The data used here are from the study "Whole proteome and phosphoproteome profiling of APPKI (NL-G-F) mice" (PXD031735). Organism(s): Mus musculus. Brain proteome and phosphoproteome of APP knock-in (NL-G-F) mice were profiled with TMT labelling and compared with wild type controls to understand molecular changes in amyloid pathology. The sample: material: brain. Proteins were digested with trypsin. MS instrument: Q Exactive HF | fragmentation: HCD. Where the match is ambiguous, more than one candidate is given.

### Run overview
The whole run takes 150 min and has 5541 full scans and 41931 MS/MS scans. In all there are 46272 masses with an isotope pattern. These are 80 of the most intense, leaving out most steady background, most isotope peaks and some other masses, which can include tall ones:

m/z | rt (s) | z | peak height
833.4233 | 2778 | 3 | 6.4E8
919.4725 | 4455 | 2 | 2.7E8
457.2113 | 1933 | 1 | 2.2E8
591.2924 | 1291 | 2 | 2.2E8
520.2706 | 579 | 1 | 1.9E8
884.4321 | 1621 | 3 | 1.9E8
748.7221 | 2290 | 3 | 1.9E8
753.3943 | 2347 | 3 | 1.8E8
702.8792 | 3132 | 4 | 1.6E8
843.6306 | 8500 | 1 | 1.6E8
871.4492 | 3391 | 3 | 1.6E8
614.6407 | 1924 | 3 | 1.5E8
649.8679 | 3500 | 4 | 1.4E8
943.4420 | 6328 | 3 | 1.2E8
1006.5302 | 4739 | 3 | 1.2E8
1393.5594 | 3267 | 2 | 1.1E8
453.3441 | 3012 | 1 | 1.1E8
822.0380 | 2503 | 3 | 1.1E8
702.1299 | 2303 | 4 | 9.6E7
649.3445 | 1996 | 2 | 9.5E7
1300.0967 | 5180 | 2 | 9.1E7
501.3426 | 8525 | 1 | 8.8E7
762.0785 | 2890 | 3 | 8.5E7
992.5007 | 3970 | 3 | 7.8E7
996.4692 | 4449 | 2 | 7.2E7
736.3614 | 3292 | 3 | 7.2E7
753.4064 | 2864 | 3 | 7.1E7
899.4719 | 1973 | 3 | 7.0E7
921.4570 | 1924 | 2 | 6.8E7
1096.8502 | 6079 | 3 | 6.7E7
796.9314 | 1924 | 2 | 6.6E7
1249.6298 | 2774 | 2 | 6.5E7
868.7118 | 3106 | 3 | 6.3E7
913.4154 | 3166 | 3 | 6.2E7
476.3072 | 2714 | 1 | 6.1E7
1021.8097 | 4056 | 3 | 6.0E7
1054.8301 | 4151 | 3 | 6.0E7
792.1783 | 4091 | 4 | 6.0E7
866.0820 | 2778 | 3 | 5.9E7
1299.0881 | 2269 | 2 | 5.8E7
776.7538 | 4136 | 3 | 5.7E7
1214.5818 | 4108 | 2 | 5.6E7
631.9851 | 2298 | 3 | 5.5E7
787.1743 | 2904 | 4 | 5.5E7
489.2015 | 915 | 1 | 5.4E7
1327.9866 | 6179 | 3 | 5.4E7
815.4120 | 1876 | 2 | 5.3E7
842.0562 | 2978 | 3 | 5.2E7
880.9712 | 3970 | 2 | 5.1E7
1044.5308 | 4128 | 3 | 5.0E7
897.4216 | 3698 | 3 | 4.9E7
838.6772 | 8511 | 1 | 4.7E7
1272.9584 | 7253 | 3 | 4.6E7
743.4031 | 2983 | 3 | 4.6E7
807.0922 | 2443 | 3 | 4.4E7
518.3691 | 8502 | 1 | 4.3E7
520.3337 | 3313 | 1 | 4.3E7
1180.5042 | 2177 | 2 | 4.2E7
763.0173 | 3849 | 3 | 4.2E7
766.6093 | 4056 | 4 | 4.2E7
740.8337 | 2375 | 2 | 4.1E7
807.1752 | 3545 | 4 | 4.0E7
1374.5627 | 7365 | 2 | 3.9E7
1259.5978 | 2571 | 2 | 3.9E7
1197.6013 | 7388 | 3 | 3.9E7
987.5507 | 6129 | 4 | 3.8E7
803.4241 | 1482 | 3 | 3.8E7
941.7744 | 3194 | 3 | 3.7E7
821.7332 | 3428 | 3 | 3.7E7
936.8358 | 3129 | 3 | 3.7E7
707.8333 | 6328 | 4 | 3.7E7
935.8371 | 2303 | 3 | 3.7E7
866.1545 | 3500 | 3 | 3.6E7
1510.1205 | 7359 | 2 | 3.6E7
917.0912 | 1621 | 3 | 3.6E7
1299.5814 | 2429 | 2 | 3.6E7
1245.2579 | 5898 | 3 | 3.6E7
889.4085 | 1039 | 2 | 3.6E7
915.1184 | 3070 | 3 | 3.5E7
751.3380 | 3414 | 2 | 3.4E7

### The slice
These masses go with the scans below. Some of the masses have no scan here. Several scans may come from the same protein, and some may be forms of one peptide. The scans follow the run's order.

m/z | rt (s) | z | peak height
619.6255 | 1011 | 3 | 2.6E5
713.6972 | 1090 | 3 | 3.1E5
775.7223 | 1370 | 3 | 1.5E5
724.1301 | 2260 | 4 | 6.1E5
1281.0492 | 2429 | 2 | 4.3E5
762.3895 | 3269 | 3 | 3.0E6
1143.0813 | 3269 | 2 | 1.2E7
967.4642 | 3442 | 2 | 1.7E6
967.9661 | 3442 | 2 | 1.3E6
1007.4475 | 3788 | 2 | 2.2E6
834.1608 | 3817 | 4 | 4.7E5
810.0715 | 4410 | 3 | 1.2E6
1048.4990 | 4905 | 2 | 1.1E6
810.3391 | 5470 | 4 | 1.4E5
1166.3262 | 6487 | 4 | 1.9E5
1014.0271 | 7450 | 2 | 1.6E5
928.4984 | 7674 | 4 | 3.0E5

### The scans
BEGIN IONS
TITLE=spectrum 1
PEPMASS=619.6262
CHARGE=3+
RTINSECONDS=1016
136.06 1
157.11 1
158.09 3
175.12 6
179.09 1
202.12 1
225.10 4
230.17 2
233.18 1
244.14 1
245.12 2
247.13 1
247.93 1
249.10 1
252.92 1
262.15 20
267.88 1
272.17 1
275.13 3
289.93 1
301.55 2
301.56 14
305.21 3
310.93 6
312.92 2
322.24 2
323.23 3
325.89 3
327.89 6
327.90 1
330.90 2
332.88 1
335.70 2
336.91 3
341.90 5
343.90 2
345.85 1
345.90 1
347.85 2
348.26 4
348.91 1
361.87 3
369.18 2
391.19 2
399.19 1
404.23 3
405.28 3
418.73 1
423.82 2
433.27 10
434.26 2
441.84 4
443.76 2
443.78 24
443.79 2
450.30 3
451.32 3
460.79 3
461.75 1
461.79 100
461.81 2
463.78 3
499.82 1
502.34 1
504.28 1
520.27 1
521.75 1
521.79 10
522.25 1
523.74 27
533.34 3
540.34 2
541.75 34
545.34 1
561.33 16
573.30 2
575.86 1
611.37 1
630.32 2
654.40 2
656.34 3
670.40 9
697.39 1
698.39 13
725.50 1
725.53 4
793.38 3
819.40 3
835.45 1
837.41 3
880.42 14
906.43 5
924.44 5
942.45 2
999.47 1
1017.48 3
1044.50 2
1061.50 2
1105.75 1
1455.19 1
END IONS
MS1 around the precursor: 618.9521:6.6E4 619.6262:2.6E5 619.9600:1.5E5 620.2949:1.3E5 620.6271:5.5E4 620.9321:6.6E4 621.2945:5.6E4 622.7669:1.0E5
Explained peaks:
262.15 y2
561.33 b2
698.39 b3
433.27 b1
670.40 a3
175.12 y1
924.44 y8-H3PO4
158.09 y1-NH3
305.21 whole tag
837.41 y7-H3PO4
533.34 a2
405.28 a1
573.30 y5-H3PO4
245.12 y2-NH3
1061.50 y9-H3PO4
391.19 y3
461.75 b5^2
835.45 b4
244.14 y2-H2O
157.11 y1-H2O
504.28 y4
Call: (+304.21)-QQHHSYTS(+79.97)LESR
Match confidence: highly likely, 85%
Also possible: (+304.21)-QQHHSYT(+79.97)SLESR (less likely, 15%)
These differ only in where the modification sits.

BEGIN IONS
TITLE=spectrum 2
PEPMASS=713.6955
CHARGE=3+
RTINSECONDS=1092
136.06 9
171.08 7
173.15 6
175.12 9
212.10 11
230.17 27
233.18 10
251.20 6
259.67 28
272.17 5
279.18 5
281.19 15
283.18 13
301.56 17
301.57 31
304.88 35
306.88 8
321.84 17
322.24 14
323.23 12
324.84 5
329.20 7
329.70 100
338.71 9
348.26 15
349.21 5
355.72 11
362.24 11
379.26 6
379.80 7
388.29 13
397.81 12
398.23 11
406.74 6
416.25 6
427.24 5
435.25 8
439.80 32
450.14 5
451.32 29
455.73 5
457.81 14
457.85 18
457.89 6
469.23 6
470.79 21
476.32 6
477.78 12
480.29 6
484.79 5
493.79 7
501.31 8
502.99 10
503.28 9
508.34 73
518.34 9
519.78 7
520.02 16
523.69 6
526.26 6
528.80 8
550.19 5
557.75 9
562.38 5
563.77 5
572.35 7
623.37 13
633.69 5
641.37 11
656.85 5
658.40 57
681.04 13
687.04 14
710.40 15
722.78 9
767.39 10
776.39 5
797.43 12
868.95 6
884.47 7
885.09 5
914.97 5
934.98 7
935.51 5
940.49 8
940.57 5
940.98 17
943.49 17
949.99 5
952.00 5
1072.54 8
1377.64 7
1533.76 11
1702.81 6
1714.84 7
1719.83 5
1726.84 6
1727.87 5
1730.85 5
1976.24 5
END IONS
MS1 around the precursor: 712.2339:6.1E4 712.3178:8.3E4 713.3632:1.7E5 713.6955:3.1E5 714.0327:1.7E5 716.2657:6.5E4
Explained peaks:
329.70 b4-H3PO4^2
508.34 y2
658.40 b4-H3PO4
451.32 y1
259.67 b2^2
710.40 y4
623.37 y3
797.43 y5
212.10 internal PGG
362.24 b1
518.34 b2
435.25 b7-H3PO4^2
1072.54 y8
501.31 b2-NH3
884.47 y6
572.35 b3-NH3
406.74 b6-H3PO4^2
455.73 b6^2
484.79 b8-H3PO4^2
Call: (+304.21)-GRAS(+79.97)PGGVSTSSSDGK(+304.21) picked at isotope +1
Match confidence: almost certain, 98%

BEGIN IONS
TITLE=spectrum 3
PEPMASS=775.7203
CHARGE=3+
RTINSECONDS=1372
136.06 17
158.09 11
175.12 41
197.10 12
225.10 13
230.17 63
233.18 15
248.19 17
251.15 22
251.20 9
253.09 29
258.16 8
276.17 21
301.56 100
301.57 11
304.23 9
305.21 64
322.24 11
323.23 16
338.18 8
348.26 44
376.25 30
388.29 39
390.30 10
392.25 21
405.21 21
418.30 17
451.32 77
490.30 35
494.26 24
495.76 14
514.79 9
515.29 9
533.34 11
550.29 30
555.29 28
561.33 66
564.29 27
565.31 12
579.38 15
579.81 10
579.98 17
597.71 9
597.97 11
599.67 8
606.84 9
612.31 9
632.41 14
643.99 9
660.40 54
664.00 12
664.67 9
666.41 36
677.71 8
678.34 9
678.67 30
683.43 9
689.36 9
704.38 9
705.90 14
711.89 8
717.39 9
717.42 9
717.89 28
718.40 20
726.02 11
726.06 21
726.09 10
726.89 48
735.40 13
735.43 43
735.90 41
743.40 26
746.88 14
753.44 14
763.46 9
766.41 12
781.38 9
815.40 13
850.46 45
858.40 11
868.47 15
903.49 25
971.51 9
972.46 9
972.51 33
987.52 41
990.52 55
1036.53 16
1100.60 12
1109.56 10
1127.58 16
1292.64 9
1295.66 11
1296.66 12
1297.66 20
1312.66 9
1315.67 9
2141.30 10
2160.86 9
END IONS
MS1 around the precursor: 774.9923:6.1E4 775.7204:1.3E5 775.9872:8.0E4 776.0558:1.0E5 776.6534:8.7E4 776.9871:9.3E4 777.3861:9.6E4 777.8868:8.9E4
Explained peaks:
451.32 y1
561.33 b3
305.21 whole tag
990.52 b7
660.40 b4
850.46 y5-H3PO4
348.26 a1
735.43 y4-H3PO4
987.52 y6-H3PO4
666.41 y3
490.30 b2
972.51 b7-H2O
376.25 b1
555.29 b8-H2O^2
564.29 b8^2
903.49 b6
494.26 y6-H3PO4^2
1127.58 b8
579.38 y2
632.41 a4
746.88 b11^2
815.40 y4-H2O
1100.60 y7-H3PO4
533.34 a3
1109.56 b8-H2O
781.38 b12-H3PO4^2
689.36 b10^2
338.18 internal SHL
Call: (+304.21)-ANAVDQSHLHDS(+79.97)SQK(+304.21)
Match confidence: almost certain, 98%

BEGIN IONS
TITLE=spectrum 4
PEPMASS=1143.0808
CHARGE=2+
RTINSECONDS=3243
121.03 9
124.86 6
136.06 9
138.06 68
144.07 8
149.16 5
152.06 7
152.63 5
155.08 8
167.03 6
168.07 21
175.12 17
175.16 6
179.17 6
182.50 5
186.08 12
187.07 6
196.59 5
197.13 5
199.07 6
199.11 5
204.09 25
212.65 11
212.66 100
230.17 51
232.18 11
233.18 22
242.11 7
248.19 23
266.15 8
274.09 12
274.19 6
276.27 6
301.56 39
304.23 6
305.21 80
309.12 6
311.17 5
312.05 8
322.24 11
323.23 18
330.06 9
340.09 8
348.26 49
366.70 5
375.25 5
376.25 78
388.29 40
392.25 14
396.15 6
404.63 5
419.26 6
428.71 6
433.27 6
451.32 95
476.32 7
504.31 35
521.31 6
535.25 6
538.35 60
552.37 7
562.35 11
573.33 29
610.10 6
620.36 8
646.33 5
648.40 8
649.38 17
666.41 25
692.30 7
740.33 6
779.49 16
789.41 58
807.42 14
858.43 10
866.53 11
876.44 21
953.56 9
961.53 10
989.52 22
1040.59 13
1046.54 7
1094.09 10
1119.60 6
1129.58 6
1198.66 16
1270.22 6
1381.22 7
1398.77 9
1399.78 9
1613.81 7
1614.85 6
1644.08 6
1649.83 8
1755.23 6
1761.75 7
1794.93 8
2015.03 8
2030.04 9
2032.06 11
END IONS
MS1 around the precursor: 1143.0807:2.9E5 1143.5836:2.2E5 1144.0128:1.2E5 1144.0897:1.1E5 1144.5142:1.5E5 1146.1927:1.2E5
Explained peaks:
451.32 y1
305.21 whole tag
376.25 b1
538.35 y2
789.41 b5-H3PO4
348.26 a1
504.31 b2
573.33 b3-H3PO4
666.41 y3
989.52 b7-H3PO4
876.44 b6-H3PO4
649.38 y3-NH3
1198.66 y9
779.49 y4
1040.59 y7
866.53 y5
1094.09 prec-H3PO4^2
1399.78 y11 iso1
953.56 y6
1398.77 y11
648.40 y3-H2O
1649.83 b14-H3PO4
476.32 a2
1046.54 b8-H3PO4
1614.85 y13
Call: (+304.21)-AQS(+79.97)TDSLGTSSSLQSK(+304.21)
Match confidence: highly likely, 85%
Also possible: (+304.21)-AQSTDS(+79.97)LGTSSSLQSK(+304.21) (less likely, 10%)
These differ only in where the modification sits.

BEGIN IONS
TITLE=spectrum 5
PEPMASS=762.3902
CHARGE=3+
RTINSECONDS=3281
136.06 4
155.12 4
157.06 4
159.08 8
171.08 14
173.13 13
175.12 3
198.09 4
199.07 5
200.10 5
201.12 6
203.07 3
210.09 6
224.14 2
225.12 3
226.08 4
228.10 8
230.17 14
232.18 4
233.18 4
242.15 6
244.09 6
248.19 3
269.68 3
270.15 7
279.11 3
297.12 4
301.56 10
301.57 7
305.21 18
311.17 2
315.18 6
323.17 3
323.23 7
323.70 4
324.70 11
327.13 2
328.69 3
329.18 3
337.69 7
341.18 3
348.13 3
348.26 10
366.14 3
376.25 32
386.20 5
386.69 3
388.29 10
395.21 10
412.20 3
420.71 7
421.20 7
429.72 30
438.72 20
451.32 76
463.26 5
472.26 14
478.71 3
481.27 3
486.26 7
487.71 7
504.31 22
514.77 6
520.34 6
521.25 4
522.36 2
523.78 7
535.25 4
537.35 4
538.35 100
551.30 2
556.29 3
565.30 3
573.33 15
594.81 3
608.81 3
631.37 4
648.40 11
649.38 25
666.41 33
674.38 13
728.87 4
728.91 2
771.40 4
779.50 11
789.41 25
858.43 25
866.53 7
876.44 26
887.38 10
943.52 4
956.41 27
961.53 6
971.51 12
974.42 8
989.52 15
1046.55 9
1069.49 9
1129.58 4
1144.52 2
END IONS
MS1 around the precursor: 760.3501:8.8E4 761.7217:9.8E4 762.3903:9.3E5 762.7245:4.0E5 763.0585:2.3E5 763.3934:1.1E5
Same neutral mass as scan 4, at another charge. The peaks in common include scan 4's b1, b2, y1, y2, y3, y4 and y5.
Explained peaks:
538.35 y2
451.32 y1
666.41 y3
376.25 b1
956.41 b6-H2O
876.44 b6-H3PO4
649.38 y3-NH3
789.41 b5-H3PO4
504.31 b2
305.21 whole tag
989.52 b7-H3PO4
573.33 b3-H3PO4
674.38 b4-H3PO4
173.13 internal SL-CO
648.40 y3-H2O
324.70 y3-H2O^2
779.50 y4
887.38 b5
348.26 a1
1046.55 b8-H3PO4
1069.49 b7-H2O
159.08 internal GT
974.42 b6
866.53 y5
201.12 internal SL
520.34 y2-H2O
242.15 internal LQ
329.18 internal SLQ
269.68 y2^2
203.07 internal DS
1144.52 b8
311.17 internal SLQ-H2O
Call: (+304.21)-AQS(+79.97)TDSLGTSSSLQSK(+304.21)
Match confidence: highly likely, 90%
Also possible: (+304.21)-AQST(+79.97)DSLGTSSSLQSK(+304.21) (less likely, 10%)
These differ only in where the modification sits.

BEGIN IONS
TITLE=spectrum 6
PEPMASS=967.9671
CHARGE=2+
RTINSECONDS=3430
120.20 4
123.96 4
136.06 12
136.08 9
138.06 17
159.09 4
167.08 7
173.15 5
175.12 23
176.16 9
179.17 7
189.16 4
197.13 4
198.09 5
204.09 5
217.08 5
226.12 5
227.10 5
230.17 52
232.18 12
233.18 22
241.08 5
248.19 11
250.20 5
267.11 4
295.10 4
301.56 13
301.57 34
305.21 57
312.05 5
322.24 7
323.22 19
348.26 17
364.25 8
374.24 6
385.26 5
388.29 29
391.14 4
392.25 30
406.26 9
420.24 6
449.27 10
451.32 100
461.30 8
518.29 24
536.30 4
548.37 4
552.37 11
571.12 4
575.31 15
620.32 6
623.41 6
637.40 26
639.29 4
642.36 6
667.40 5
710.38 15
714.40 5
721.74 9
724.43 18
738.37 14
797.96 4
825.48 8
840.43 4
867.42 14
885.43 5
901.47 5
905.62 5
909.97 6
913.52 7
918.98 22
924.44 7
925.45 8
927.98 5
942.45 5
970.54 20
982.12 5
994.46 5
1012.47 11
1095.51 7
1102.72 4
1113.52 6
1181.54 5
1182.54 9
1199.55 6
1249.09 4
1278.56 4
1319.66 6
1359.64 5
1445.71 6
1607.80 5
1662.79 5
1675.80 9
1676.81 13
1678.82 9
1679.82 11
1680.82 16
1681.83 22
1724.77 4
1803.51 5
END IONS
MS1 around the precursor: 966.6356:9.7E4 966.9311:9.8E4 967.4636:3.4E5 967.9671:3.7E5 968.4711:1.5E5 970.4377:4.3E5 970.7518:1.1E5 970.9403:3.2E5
Explained peaks:
451.32 y1
305.21 whole tag
392.25 b1
637.40 y2
518.29 b3-H3PO4
724.43 y3
575.31 b4-H3PO4
867.42 b6-H3PO4
738.37 b5-H3PO4
449.27 b2
136.08 immonium Y
925.45 b7-H3PO4 iso1
364.25 a1
825.48 y4
924.44 b7-H3PO4
1199.55 b10-H3PO4
159.09 immonium W
Call: (+304.21)-SGS(+79.97)GYEGSTSWK(+304.21) picked at isotope +1
Match confidence: about even, 60%
Also possible: (+304.21)-SGSGYEGS(+79.97)TSWK(+304.21) picked at isotope +1 (less likely, 35%)
These differ only in where the modification sits.

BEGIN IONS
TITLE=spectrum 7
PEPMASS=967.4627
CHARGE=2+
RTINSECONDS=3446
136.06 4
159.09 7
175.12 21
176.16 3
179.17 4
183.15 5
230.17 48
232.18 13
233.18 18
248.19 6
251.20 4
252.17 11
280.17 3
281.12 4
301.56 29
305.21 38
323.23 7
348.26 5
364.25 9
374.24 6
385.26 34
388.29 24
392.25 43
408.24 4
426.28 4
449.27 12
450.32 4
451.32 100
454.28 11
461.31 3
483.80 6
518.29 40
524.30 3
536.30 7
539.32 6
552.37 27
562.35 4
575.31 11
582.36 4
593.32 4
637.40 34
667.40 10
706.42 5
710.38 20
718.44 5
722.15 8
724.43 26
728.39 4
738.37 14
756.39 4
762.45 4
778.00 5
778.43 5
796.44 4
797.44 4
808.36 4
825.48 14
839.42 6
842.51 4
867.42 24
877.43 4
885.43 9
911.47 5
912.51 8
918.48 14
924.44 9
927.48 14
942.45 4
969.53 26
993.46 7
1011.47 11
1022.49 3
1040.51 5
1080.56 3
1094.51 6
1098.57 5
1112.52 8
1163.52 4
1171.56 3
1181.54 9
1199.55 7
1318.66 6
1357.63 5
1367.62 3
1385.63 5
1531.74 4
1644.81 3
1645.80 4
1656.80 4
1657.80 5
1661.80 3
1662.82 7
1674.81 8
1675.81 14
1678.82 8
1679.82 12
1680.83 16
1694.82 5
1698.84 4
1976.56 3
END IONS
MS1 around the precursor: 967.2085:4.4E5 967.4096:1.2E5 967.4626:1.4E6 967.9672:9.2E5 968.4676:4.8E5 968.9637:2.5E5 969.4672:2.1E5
Explained peaks:
451.32 y1
392.25 b1
518.29 b3-H3PO4
305.21 whole tag
637.40 y2
969.53 y6
724.43 y3
867.42 b6-H3PO4
918.48 prec-H3PO4^2
738.37 b5-H3PO4
825.48 y4
449.27 b2
1011.47 b8-H3PO4
575.31 b4-H3PO4
924.44 b7-H3PO4
364.25 a1
912.51 y5
1112.52 b9-H3PO4
159.09 immonium W
1199.55 b10-H3PO4
1318.66 y9
1385.63 b11-H3PO4
1098.57 y7
706.42 y3-H2O
1080.56 y7-H2O
Call: (+304.21)-SGS(+79.97)GYEGSTSWK(+304.21)
Match confidence: almost certain, 99%

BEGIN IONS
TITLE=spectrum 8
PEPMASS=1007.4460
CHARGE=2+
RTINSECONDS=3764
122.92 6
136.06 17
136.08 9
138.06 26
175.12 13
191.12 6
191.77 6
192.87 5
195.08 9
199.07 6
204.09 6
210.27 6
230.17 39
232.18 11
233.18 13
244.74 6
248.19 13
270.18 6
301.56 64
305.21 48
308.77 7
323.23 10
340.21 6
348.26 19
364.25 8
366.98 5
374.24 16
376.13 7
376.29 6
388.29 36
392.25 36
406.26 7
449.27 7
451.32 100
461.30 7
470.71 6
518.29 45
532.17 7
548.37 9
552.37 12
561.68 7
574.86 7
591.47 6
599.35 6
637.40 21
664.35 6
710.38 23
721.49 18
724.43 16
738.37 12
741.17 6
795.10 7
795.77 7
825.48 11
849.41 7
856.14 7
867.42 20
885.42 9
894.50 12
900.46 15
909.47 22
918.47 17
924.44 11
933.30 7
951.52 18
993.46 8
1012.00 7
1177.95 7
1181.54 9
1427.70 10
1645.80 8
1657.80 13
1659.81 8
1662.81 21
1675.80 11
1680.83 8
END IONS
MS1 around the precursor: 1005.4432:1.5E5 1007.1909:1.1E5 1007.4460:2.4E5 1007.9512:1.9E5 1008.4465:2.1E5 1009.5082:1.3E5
Against scan 7, this peptide measures about 79.97 Da heavier. Shared peaks include that scan's b1, b2, y1, y2, y3 and y4.
Explained peaks:
451.32 y1
305.21 whole tag
518.29 b3-H3PO4
392.25 b1
637.40 y2
867.42 b6-H3PO4
951.52 y6-H3PO4
724.43 y3
738.37 b5-H3PO4
894.50 y5-H3PO4
825.48 y4
924.44 b7-H3PO4
136.08 immonium Y
364.25 a1
449.27 b2
Call: (+304.21)-SGS(+79.97)GYEGS(+79.97)TSWK(+304.21)
Match confidence: highly likely, 95%

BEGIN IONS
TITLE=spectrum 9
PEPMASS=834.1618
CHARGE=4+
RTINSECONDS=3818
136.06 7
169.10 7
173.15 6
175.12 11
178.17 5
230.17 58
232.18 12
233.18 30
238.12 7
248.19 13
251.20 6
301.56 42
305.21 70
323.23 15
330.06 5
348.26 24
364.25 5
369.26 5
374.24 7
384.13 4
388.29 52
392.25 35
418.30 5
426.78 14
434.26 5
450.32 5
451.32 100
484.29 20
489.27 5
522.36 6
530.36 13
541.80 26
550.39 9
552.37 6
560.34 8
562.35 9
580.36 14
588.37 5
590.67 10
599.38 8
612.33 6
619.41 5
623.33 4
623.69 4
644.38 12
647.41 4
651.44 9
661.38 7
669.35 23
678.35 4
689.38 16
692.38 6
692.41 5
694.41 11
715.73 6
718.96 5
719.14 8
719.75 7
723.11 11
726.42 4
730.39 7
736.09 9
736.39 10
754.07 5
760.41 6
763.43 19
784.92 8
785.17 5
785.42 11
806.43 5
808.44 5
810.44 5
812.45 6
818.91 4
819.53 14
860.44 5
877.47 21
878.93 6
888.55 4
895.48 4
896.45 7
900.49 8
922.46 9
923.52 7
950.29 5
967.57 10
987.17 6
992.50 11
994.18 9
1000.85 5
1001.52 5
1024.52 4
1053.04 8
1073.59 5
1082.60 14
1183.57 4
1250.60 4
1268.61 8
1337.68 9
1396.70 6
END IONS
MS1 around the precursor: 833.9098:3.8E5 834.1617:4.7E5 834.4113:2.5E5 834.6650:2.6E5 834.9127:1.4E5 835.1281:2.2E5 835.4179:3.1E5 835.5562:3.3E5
Explained peaks:
451.32 y1
305.21 whole tag
541.80 b4^2
669.35 b7-H3PO4^2
877.47 y5-H3PO4
484.29 b3^2
763.43 y4-H3PO4
580.36 y2
426.78 b2^2
1082.60 b4
694.41 y3
992.50 y6-H3PO4
967.57 b3
562.35 y2-H2O
1337.68 b7-H3PO4
900.49 y10-H3PO4^2
1268.61 y8-H3PO4
369.26 b1^2
623.33 b8^3
647.41 internal DK(+304.21)V
Call: (+304.21)-K(+304.21)DDDAS(+79.97)DK(+304.21)VFEDNS(+79.97)NEK(+304.21) picked at isotope +1
Match confidence: almost certain, 99%

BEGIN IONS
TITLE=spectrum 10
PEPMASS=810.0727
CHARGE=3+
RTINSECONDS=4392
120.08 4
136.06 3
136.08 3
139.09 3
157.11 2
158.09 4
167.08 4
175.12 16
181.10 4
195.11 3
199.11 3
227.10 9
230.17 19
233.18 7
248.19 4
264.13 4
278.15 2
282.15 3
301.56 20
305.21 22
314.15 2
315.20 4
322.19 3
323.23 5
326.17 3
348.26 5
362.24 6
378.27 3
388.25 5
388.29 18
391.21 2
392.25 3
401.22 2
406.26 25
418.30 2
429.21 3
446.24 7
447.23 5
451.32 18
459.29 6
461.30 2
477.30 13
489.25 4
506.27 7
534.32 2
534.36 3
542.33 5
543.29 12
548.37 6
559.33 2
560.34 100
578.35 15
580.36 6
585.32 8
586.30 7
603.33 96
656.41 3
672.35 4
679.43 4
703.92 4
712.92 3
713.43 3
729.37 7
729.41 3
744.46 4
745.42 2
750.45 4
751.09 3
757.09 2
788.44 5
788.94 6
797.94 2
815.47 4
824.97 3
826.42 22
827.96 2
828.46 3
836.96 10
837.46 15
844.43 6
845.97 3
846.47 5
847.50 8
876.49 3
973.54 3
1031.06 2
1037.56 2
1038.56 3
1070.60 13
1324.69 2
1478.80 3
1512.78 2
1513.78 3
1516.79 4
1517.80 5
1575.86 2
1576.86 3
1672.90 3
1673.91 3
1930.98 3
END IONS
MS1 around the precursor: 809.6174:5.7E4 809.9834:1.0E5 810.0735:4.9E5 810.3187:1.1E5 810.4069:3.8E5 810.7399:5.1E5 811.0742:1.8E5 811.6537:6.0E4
Explained peaks:
560.34 b3-H3PO4
603.33 y5
406.26 b1
826.42 y8-H3PO4
305.21 whole tag
175.12 y1
837.46 y13-H3PO4^2 iso1
477.30 b2
836.96 y13-H3PO4^2
847.50 internal PPGYK(+304.21)
585.32 y5-H2O
506.27 y4
729.37 y7-H3PO4
586.30 y5-NH3
788.94 y12-H3PO4^2 iso1
459.29 b2-H2O
788.44 y12-H3PO4^2
264.13 internal PPS-H2O
750.45 internal PGYK(+304.21)
672.35 y6-H3PO4
120.08 immonium F
703.92 b8-H3PO4^2
158.09 y1-NH3
489.25 y4-NH3
1673.91 y13-H3PO4 iso1
378.27 a1
1576.86 y12-H3PO4 iso1
322.19 y2
195.11 internal PP
136.08 immonium Y
1672.90 y13-H3PO4
282.15 internal PPS
1478.80 y11-H3PO4
429.21 internal PPSF
1575.86 y12-H3PO4
157.11 y1-H2O
391.21 y3-H2O
Call: (+304.21)-TAT(+79.97)PPGYK(+304.21)PGS(+79.97)PPSFR
Match confidence: almost certain, 99%

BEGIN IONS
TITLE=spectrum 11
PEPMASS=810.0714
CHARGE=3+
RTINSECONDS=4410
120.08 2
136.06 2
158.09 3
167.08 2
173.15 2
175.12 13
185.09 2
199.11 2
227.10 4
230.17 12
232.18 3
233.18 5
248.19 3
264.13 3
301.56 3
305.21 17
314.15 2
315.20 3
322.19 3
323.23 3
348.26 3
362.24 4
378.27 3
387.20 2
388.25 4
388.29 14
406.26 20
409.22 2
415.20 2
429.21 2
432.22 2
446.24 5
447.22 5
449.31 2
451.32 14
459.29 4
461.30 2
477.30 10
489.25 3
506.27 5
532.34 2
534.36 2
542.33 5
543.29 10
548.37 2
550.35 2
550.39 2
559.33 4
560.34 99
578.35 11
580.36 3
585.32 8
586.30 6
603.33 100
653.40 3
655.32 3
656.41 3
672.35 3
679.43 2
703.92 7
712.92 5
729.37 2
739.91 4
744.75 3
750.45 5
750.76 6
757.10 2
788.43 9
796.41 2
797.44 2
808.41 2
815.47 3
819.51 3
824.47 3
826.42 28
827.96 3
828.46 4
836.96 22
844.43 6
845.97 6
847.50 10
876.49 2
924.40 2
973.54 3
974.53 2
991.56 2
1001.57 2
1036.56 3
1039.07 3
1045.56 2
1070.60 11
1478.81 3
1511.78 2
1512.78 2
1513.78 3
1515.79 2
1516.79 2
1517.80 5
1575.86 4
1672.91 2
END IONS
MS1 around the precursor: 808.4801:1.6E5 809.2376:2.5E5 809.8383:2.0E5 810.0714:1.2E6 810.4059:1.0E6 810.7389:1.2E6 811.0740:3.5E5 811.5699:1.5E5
Same precursor as scan 10 and at about the same time. Shared peaks include that scan's b1, b2, y1, y2, y4 and y5.
Explained peaks:
603.33 y5
560.34 b3-H3PO4
826.42 y8-H3PO4
836.96 y13-H3PO4^2
406.26 b1
305.21 whole tag
175.12 y1
477.30 b2
847.50 internal PPGYK(+304.21)
788.43 y12-H3PO4^2
585.32 y5-H2O
703.92 b8-H3PO4^2
586.30 y5-NH3
750.45 internal PGYK(+304.21)
506.27 y4
1575.86 y12-H3PO4
739.91 y11-H3PO4^2
459.29 b2-H2O
672.35 y6-H3PO4
378.27 a1
489.25 y4-NH3
322.19 y2
1478.81 y11-H3PO4
158.09 y1-NH3
653.40 internal GYK(+304.21)
1672.91 y13-H3PO4
974.53 b7-H3PO4
120.08 immonium F
409.22 y3
167.08 internal PS-H2O
729.37 y7-H3PO4
429.21 internal PPSF
449.31 a2
924.40 y8
185.09 internal PS
415.20 internal PPGY
Call: (+304.21)-TAT(+79.97)PPGYK(+304.21)PGS(+79.97)PPSFR
Match confidence: almost certain, 99%

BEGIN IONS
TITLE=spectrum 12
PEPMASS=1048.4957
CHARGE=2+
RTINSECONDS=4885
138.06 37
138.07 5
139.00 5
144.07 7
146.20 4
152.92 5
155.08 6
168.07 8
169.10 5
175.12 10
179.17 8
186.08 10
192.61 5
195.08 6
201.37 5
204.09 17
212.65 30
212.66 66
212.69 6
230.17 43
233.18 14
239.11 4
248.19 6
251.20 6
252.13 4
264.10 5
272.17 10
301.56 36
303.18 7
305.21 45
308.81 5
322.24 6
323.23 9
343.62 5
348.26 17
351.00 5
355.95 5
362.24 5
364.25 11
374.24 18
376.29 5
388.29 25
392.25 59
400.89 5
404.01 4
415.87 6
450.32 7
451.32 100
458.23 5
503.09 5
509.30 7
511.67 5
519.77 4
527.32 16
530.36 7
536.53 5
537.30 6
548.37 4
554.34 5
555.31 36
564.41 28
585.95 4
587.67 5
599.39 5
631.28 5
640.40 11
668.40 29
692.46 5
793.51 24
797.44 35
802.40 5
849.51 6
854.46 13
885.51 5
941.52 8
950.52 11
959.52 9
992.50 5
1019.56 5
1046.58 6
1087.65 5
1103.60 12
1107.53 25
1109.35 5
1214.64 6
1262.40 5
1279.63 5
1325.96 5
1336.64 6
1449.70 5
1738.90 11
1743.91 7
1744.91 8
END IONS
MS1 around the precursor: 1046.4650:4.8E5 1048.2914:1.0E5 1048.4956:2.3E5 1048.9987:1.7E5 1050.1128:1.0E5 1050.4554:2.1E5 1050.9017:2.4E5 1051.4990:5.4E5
Explained peaks:
451.32 y1
392.25 b1
305.21 whole tag
555.31 b2
797.44 b4
668.40 b3
564.41 y2
793.51 y4
527.32 a2
854.46 b5
364.25 a1
640.40 a3
537.30 b2-H2O
692.46 y3
458.23 internal DTQL
Call: (+304.21)-SYLEGS(+79.97)S(+79.97)DTQLK(+304.21)
Match confidence: almost certain, 98%

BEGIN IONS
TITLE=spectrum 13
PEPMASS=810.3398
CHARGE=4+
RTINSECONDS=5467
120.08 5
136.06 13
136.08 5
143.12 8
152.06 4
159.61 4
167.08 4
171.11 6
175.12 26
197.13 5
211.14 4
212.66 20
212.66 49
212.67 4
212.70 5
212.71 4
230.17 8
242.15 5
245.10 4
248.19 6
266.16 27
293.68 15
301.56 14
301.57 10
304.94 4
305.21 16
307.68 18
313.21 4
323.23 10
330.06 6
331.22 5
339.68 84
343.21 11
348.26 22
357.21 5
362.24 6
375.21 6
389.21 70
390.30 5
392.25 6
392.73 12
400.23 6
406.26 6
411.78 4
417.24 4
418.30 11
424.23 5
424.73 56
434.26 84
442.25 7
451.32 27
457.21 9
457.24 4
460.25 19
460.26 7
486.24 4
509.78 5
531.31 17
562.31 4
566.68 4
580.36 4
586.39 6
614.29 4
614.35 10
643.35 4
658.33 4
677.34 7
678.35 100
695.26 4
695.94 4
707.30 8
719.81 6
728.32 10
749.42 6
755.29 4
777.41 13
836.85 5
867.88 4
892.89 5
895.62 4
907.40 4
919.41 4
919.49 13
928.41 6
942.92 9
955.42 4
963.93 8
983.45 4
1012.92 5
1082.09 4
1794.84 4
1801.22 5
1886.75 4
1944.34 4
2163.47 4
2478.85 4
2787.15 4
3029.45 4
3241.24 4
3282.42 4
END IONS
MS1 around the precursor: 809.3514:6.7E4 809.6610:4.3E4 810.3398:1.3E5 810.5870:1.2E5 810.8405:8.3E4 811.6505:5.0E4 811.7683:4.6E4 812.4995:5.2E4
Explained peaks:
678.35 b3
434.26 b1
175.12 y1
531.31 b2
305.21 whole tag
777.41 b4
919.49 b6
614.35 b3-CH4SO
442.25 y3-H2O
460.26 y3
406.26 a1
749.42 a4
331.22 y2
242.15 internal VAA
357.21 internal AALT
313.21 y2-H2O
658.33 y5-H3PO4
486.24 internal PM(+15.99)VAA
Call: (+304.21)-EPM(+15.99)VAAVAALTDARDS(+79.97)DS(+79.97)SDT(+79.97)DERR
Match confidence: less likely, 20%
Also possible: (+304.21)-EPM(+15.99)VAAVAALT(+79.97)DARDSDS(+79.97)SDT(+79.97)DERR (less likely, 15%); (+304.21)-EPM(+15.99)VAAVAALTDARDS(+79.97)DSS(+79.97)DT(+79.97)DERR (less likely, 15%); (+304.21)-EPM(+15.99)VAAVAALTDARDSDS(+79.97)S(+79.97)DT(+79.97)DERR (less likely, 15%)
These differ only in where the modification sits.

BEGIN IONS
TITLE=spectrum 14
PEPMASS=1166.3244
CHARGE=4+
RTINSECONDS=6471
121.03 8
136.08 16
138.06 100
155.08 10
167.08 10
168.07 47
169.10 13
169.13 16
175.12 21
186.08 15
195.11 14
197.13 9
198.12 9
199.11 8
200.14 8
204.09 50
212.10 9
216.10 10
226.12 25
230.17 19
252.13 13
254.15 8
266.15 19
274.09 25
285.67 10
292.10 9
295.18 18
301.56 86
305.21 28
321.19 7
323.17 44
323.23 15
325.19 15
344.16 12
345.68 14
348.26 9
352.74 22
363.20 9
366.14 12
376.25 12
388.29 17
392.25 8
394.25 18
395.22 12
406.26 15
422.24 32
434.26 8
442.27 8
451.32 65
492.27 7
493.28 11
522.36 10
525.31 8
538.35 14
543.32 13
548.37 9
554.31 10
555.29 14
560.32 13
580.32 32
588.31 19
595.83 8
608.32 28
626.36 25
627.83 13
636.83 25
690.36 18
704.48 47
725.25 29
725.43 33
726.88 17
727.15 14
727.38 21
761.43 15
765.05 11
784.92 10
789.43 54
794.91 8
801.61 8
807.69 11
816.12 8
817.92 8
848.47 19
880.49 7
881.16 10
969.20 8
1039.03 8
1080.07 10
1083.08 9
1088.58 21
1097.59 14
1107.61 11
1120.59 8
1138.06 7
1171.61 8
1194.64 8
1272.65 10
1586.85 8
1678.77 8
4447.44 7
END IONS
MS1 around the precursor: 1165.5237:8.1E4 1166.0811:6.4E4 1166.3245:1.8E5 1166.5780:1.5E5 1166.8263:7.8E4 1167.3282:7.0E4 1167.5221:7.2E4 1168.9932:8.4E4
Explained peaks:
451.32 y1
789.43 b4
704.48 y3
323.17 internal PPQ
725.43 b4-CH4SO
422.24 internal QPVP
305.21 whole tag
608.32 internal PPQVW
626.36 b3-CH4SO
636.83 b9^2
352.74 y3^2
727.38 b11-H3PO4^2 iso1
690.36 b3
726.88 b11-H3PO4^2
136.08 immonium Y
406.26 b1
761.43 a4
325.19 internal QPV
345.68 b3^2
543.32 b2
627.83 b9-H2O^2
395.22 b4^2
493.28 b6^2
1107.61 b8-CH4SO
1272.65 b9
254.15 internal PVG
525.31 b2-H2O
1171.61 b8
Call: (+304.21)-THM(+15.99)VPVGETPT(+79.97)YVNTQPVPPQVWPAATSSTESS(+79.97)PRK(+304.21) picked at isotope +1
Match confidence: less likely, 35%
Also possible: (+304.21)-THM(+15.99)VPVGET(+79.97)PTYVNTQPVPPQVWPAATSSTESS(+79.97)PRK(+304.21) picked at isotope +1 (less likely, 5%); (+304.21)-THM(+15.99)VPVGETPTYVNTQPVPPQVWPAATSSTES(+79.97)S(+79.97)PRK(+304.21) picked at isotope +1 (less likely, 5%)
These differ only in where the modification sits.

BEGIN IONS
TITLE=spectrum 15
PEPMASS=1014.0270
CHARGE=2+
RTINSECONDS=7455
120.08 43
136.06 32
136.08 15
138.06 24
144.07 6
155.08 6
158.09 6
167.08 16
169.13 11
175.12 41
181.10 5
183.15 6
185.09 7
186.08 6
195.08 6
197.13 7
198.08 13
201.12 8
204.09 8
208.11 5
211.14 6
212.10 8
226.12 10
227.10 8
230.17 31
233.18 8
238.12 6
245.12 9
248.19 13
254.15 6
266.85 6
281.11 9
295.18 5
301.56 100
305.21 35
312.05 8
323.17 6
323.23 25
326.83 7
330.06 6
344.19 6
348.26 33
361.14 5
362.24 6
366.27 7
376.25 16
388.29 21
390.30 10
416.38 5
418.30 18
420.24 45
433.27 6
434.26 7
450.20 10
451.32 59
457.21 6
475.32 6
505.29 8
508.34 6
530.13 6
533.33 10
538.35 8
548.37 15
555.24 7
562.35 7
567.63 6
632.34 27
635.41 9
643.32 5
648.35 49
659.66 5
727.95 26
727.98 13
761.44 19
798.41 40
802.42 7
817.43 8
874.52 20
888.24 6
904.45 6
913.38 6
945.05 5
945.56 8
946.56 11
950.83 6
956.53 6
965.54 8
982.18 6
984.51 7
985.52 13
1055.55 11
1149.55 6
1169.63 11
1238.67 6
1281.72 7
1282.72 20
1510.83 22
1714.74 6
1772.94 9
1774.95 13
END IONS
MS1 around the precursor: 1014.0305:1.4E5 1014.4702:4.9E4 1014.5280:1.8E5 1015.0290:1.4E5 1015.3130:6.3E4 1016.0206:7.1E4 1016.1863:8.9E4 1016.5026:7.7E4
Explained peaks:
648.35 b3
420.24 b1
175.12 y1
798.41 y8-H3PO4
305.21 whole tag
632.34 y6
874.52 b5
761.44 b4
1055.55 y11-H3PO4
533.33 b2
245.12 y2-NH3
945.56 b6
1281.72 y13-H3PO4
984.51 y10-H3PO4
344.19 y3-NH3
158.09 y1-NH3
Call: (+304.21)-DLDLLASVPS(+79.97)PSSVSR
Match confidence: highly likely, 95%

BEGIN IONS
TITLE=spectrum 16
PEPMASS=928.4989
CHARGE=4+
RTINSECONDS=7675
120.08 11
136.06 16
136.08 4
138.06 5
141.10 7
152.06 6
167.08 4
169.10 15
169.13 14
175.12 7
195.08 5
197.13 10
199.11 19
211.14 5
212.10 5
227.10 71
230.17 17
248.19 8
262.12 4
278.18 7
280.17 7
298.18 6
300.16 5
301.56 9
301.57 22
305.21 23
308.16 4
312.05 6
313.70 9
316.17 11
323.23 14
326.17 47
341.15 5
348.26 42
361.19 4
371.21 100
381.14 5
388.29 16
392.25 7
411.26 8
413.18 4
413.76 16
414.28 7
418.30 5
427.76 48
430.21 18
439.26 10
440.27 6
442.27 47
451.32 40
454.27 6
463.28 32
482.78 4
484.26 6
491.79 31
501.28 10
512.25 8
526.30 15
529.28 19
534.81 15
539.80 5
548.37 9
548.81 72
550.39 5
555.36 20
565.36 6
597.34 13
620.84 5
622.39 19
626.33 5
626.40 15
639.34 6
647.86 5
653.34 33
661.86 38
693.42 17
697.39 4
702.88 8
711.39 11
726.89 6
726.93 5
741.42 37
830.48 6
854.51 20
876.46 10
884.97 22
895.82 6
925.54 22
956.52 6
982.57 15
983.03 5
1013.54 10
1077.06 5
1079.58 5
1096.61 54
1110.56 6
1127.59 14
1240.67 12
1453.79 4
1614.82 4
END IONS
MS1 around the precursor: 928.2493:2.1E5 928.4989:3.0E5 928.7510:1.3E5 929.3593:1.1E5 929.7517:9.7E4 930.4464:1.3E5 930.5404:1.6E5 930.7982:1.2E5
Explained peaks:
371.21 b4^2
548.81 b8^2
227.10 internal PE
1096.61 b8
427.76 b5^2
442.27 b1
326.17 internal PEV
451.32 y1
661.86 b10^2
741.42 b4
653.34 b10-NH3^2
463.28 b6^2
491.79 b7^2
305.21 whole tag
925.54 b6
884.97 y15-H3PO4^2
555.36 b2
854.51 b5
622.39 y3
199.11 internal PE-CO
529.28 internal PAFNV
430.21 internal PAFN
693.42 y4
169.10 internal PA
626.40 b3
982.57 b7
169.13 internal PV-CO
1127.59 y9-H3PO4
597.34 b9^2
1240.67 y10-H3PO4
120.08 immonium F
316.17 internal PAF
711.39 b11^2
197.13 internal PV
1013.54 y8-H3PO4
439.26 internal PEVI
313.70 b3^2
702.88 b11-NH3^2
278.18 b2^2
414.28 a1
141.10 internal PA-CO
956.52 y7-H3PO4
454.27 b6-H2O^2
830.48 y5
565.36 y2
983.03 y17-H3PO4^2
212.10 internal NP
300.16 internal IAD
620.84 y10-H3PO4^2
341.15 internal NPE
211.14 internal LP
626.33 internal PVPAFN
1079.58 b8-NH3
539.80 b8-H2O^2
308.16 internal PEV-H2O
262.12 internal FN
1453.79 y12-H3PO4
482.78 b7-H2O^2
361.19 internal FNV
Call: (+304.21)-HIADLAGNPEVILPVPAFNVINGGS(+79.97)HAGNK(+304.21) picked at isotope +1
Match confidence: almost certain, 99%

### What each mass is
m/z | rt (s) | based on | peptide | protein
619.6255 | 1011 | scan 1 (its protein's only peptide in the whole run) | (+304.21)-QQHHSYTS(+79.97)LESR (site uncertain) | Lin7b (rests on one peptide)
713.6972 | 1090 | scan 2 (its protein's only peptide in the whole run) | (+304.21)-GRAS(+79.97)PGGVSTSSSDGK(+304.21) picked at isotope +1 | Atn1 (rests on one peptide)
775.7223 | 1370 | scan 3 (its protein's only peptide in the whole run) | (+304.21)-ANAVDQSHLHDS(+79.97)SQK(+304.21) | Pik3r4 (rests on one peptide)
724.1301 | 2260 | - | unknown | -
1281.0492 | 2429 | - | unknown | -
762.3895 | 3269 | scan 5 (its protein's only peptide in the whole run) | (+304.21)-AQS(+79.97)TDSLGTSSSLQSK(+304.21) (site uncertain) | Rabep1 (rests on one peptide)
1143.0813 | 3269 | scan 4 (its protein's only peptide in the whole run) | (+304.21)-AQS(+79.97)TDSLGTSSSLQSK(+304.21) (site uncertain) | Rabep1 (rests on one peptide)
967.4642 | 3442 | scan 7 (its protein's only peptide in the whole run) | (+304.21)-SGS(+79.97)GYEGSTSWK(+304.21) | Clec2l (rests on one peptide)
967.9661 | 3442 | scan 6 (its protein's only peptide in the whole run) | (+304.21)-SGS(+79.97)GYEGSTSWK(+304.21) picked at isotope +1 (site uncertain) | Clec2l (rests on one peptide)
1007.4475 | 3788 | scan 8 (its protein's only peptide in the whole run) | (+304.21)-SGS(+79.97)GYEGS(+79.97)TSWK(+304.21) | Clec2l (rests on one peptide)
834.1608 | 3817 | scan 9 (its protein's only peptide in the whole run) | (+304.21)-K(+304.21)DDDAS(+79.97)DK(+304.21)VFEDNS(+79.97)NEK(+304.21) picked at isotope +1 | Htatsf1 (rests on one peptide)
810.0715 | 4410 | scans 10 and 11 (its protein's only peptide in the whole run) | (+304.21)-TAT(+79.97)PPGYK(+304.21)PGS(+79.97)PPSFR | Atn1 (rests on one peptide)
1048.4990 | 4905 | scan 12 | (+304.21)-SYLEGS(+79.97)S(+79.97)DTQLK(+304.21) | Ddx20
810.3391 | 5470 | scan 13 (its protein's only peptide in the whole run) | (+304.21)-EPM(+15.99)VAAVAALTDARDS(+79.97)DS(+79.97)SDT(+79.97)DERR (only a guess) | Usp20, if the peptide is right (rests on one peptide)
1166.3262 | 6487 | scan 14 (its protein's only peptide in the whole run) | (+304.21)-THM(+15.99)VPVGETPT(+79.97)YVNTQPVPPQVWPAATSSTESS(+79.97)PRK(+304.21) picked at isotope +1 (only a guess) | Shc3, if the peptide is right (rests on one peptide)
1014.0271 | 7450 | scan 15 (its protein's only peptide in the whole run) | (+304.21)-DLDLLASVPS(+79.97)PSSVSR | Smap2 (rests on one peptide)
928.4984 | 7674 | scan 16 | (+304.21)-HIADLAGNPEVILPVPAFNVINGGS(+79.97)HAGNK(+304.21) picked at isotope +1 | Eno1

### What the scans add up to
- Scans 2, 10 and 11: 2 peptides of Atrophin-1 (Atn1, O35126). These scans cover residues 31-46 and 636-651 of its 1175 residues.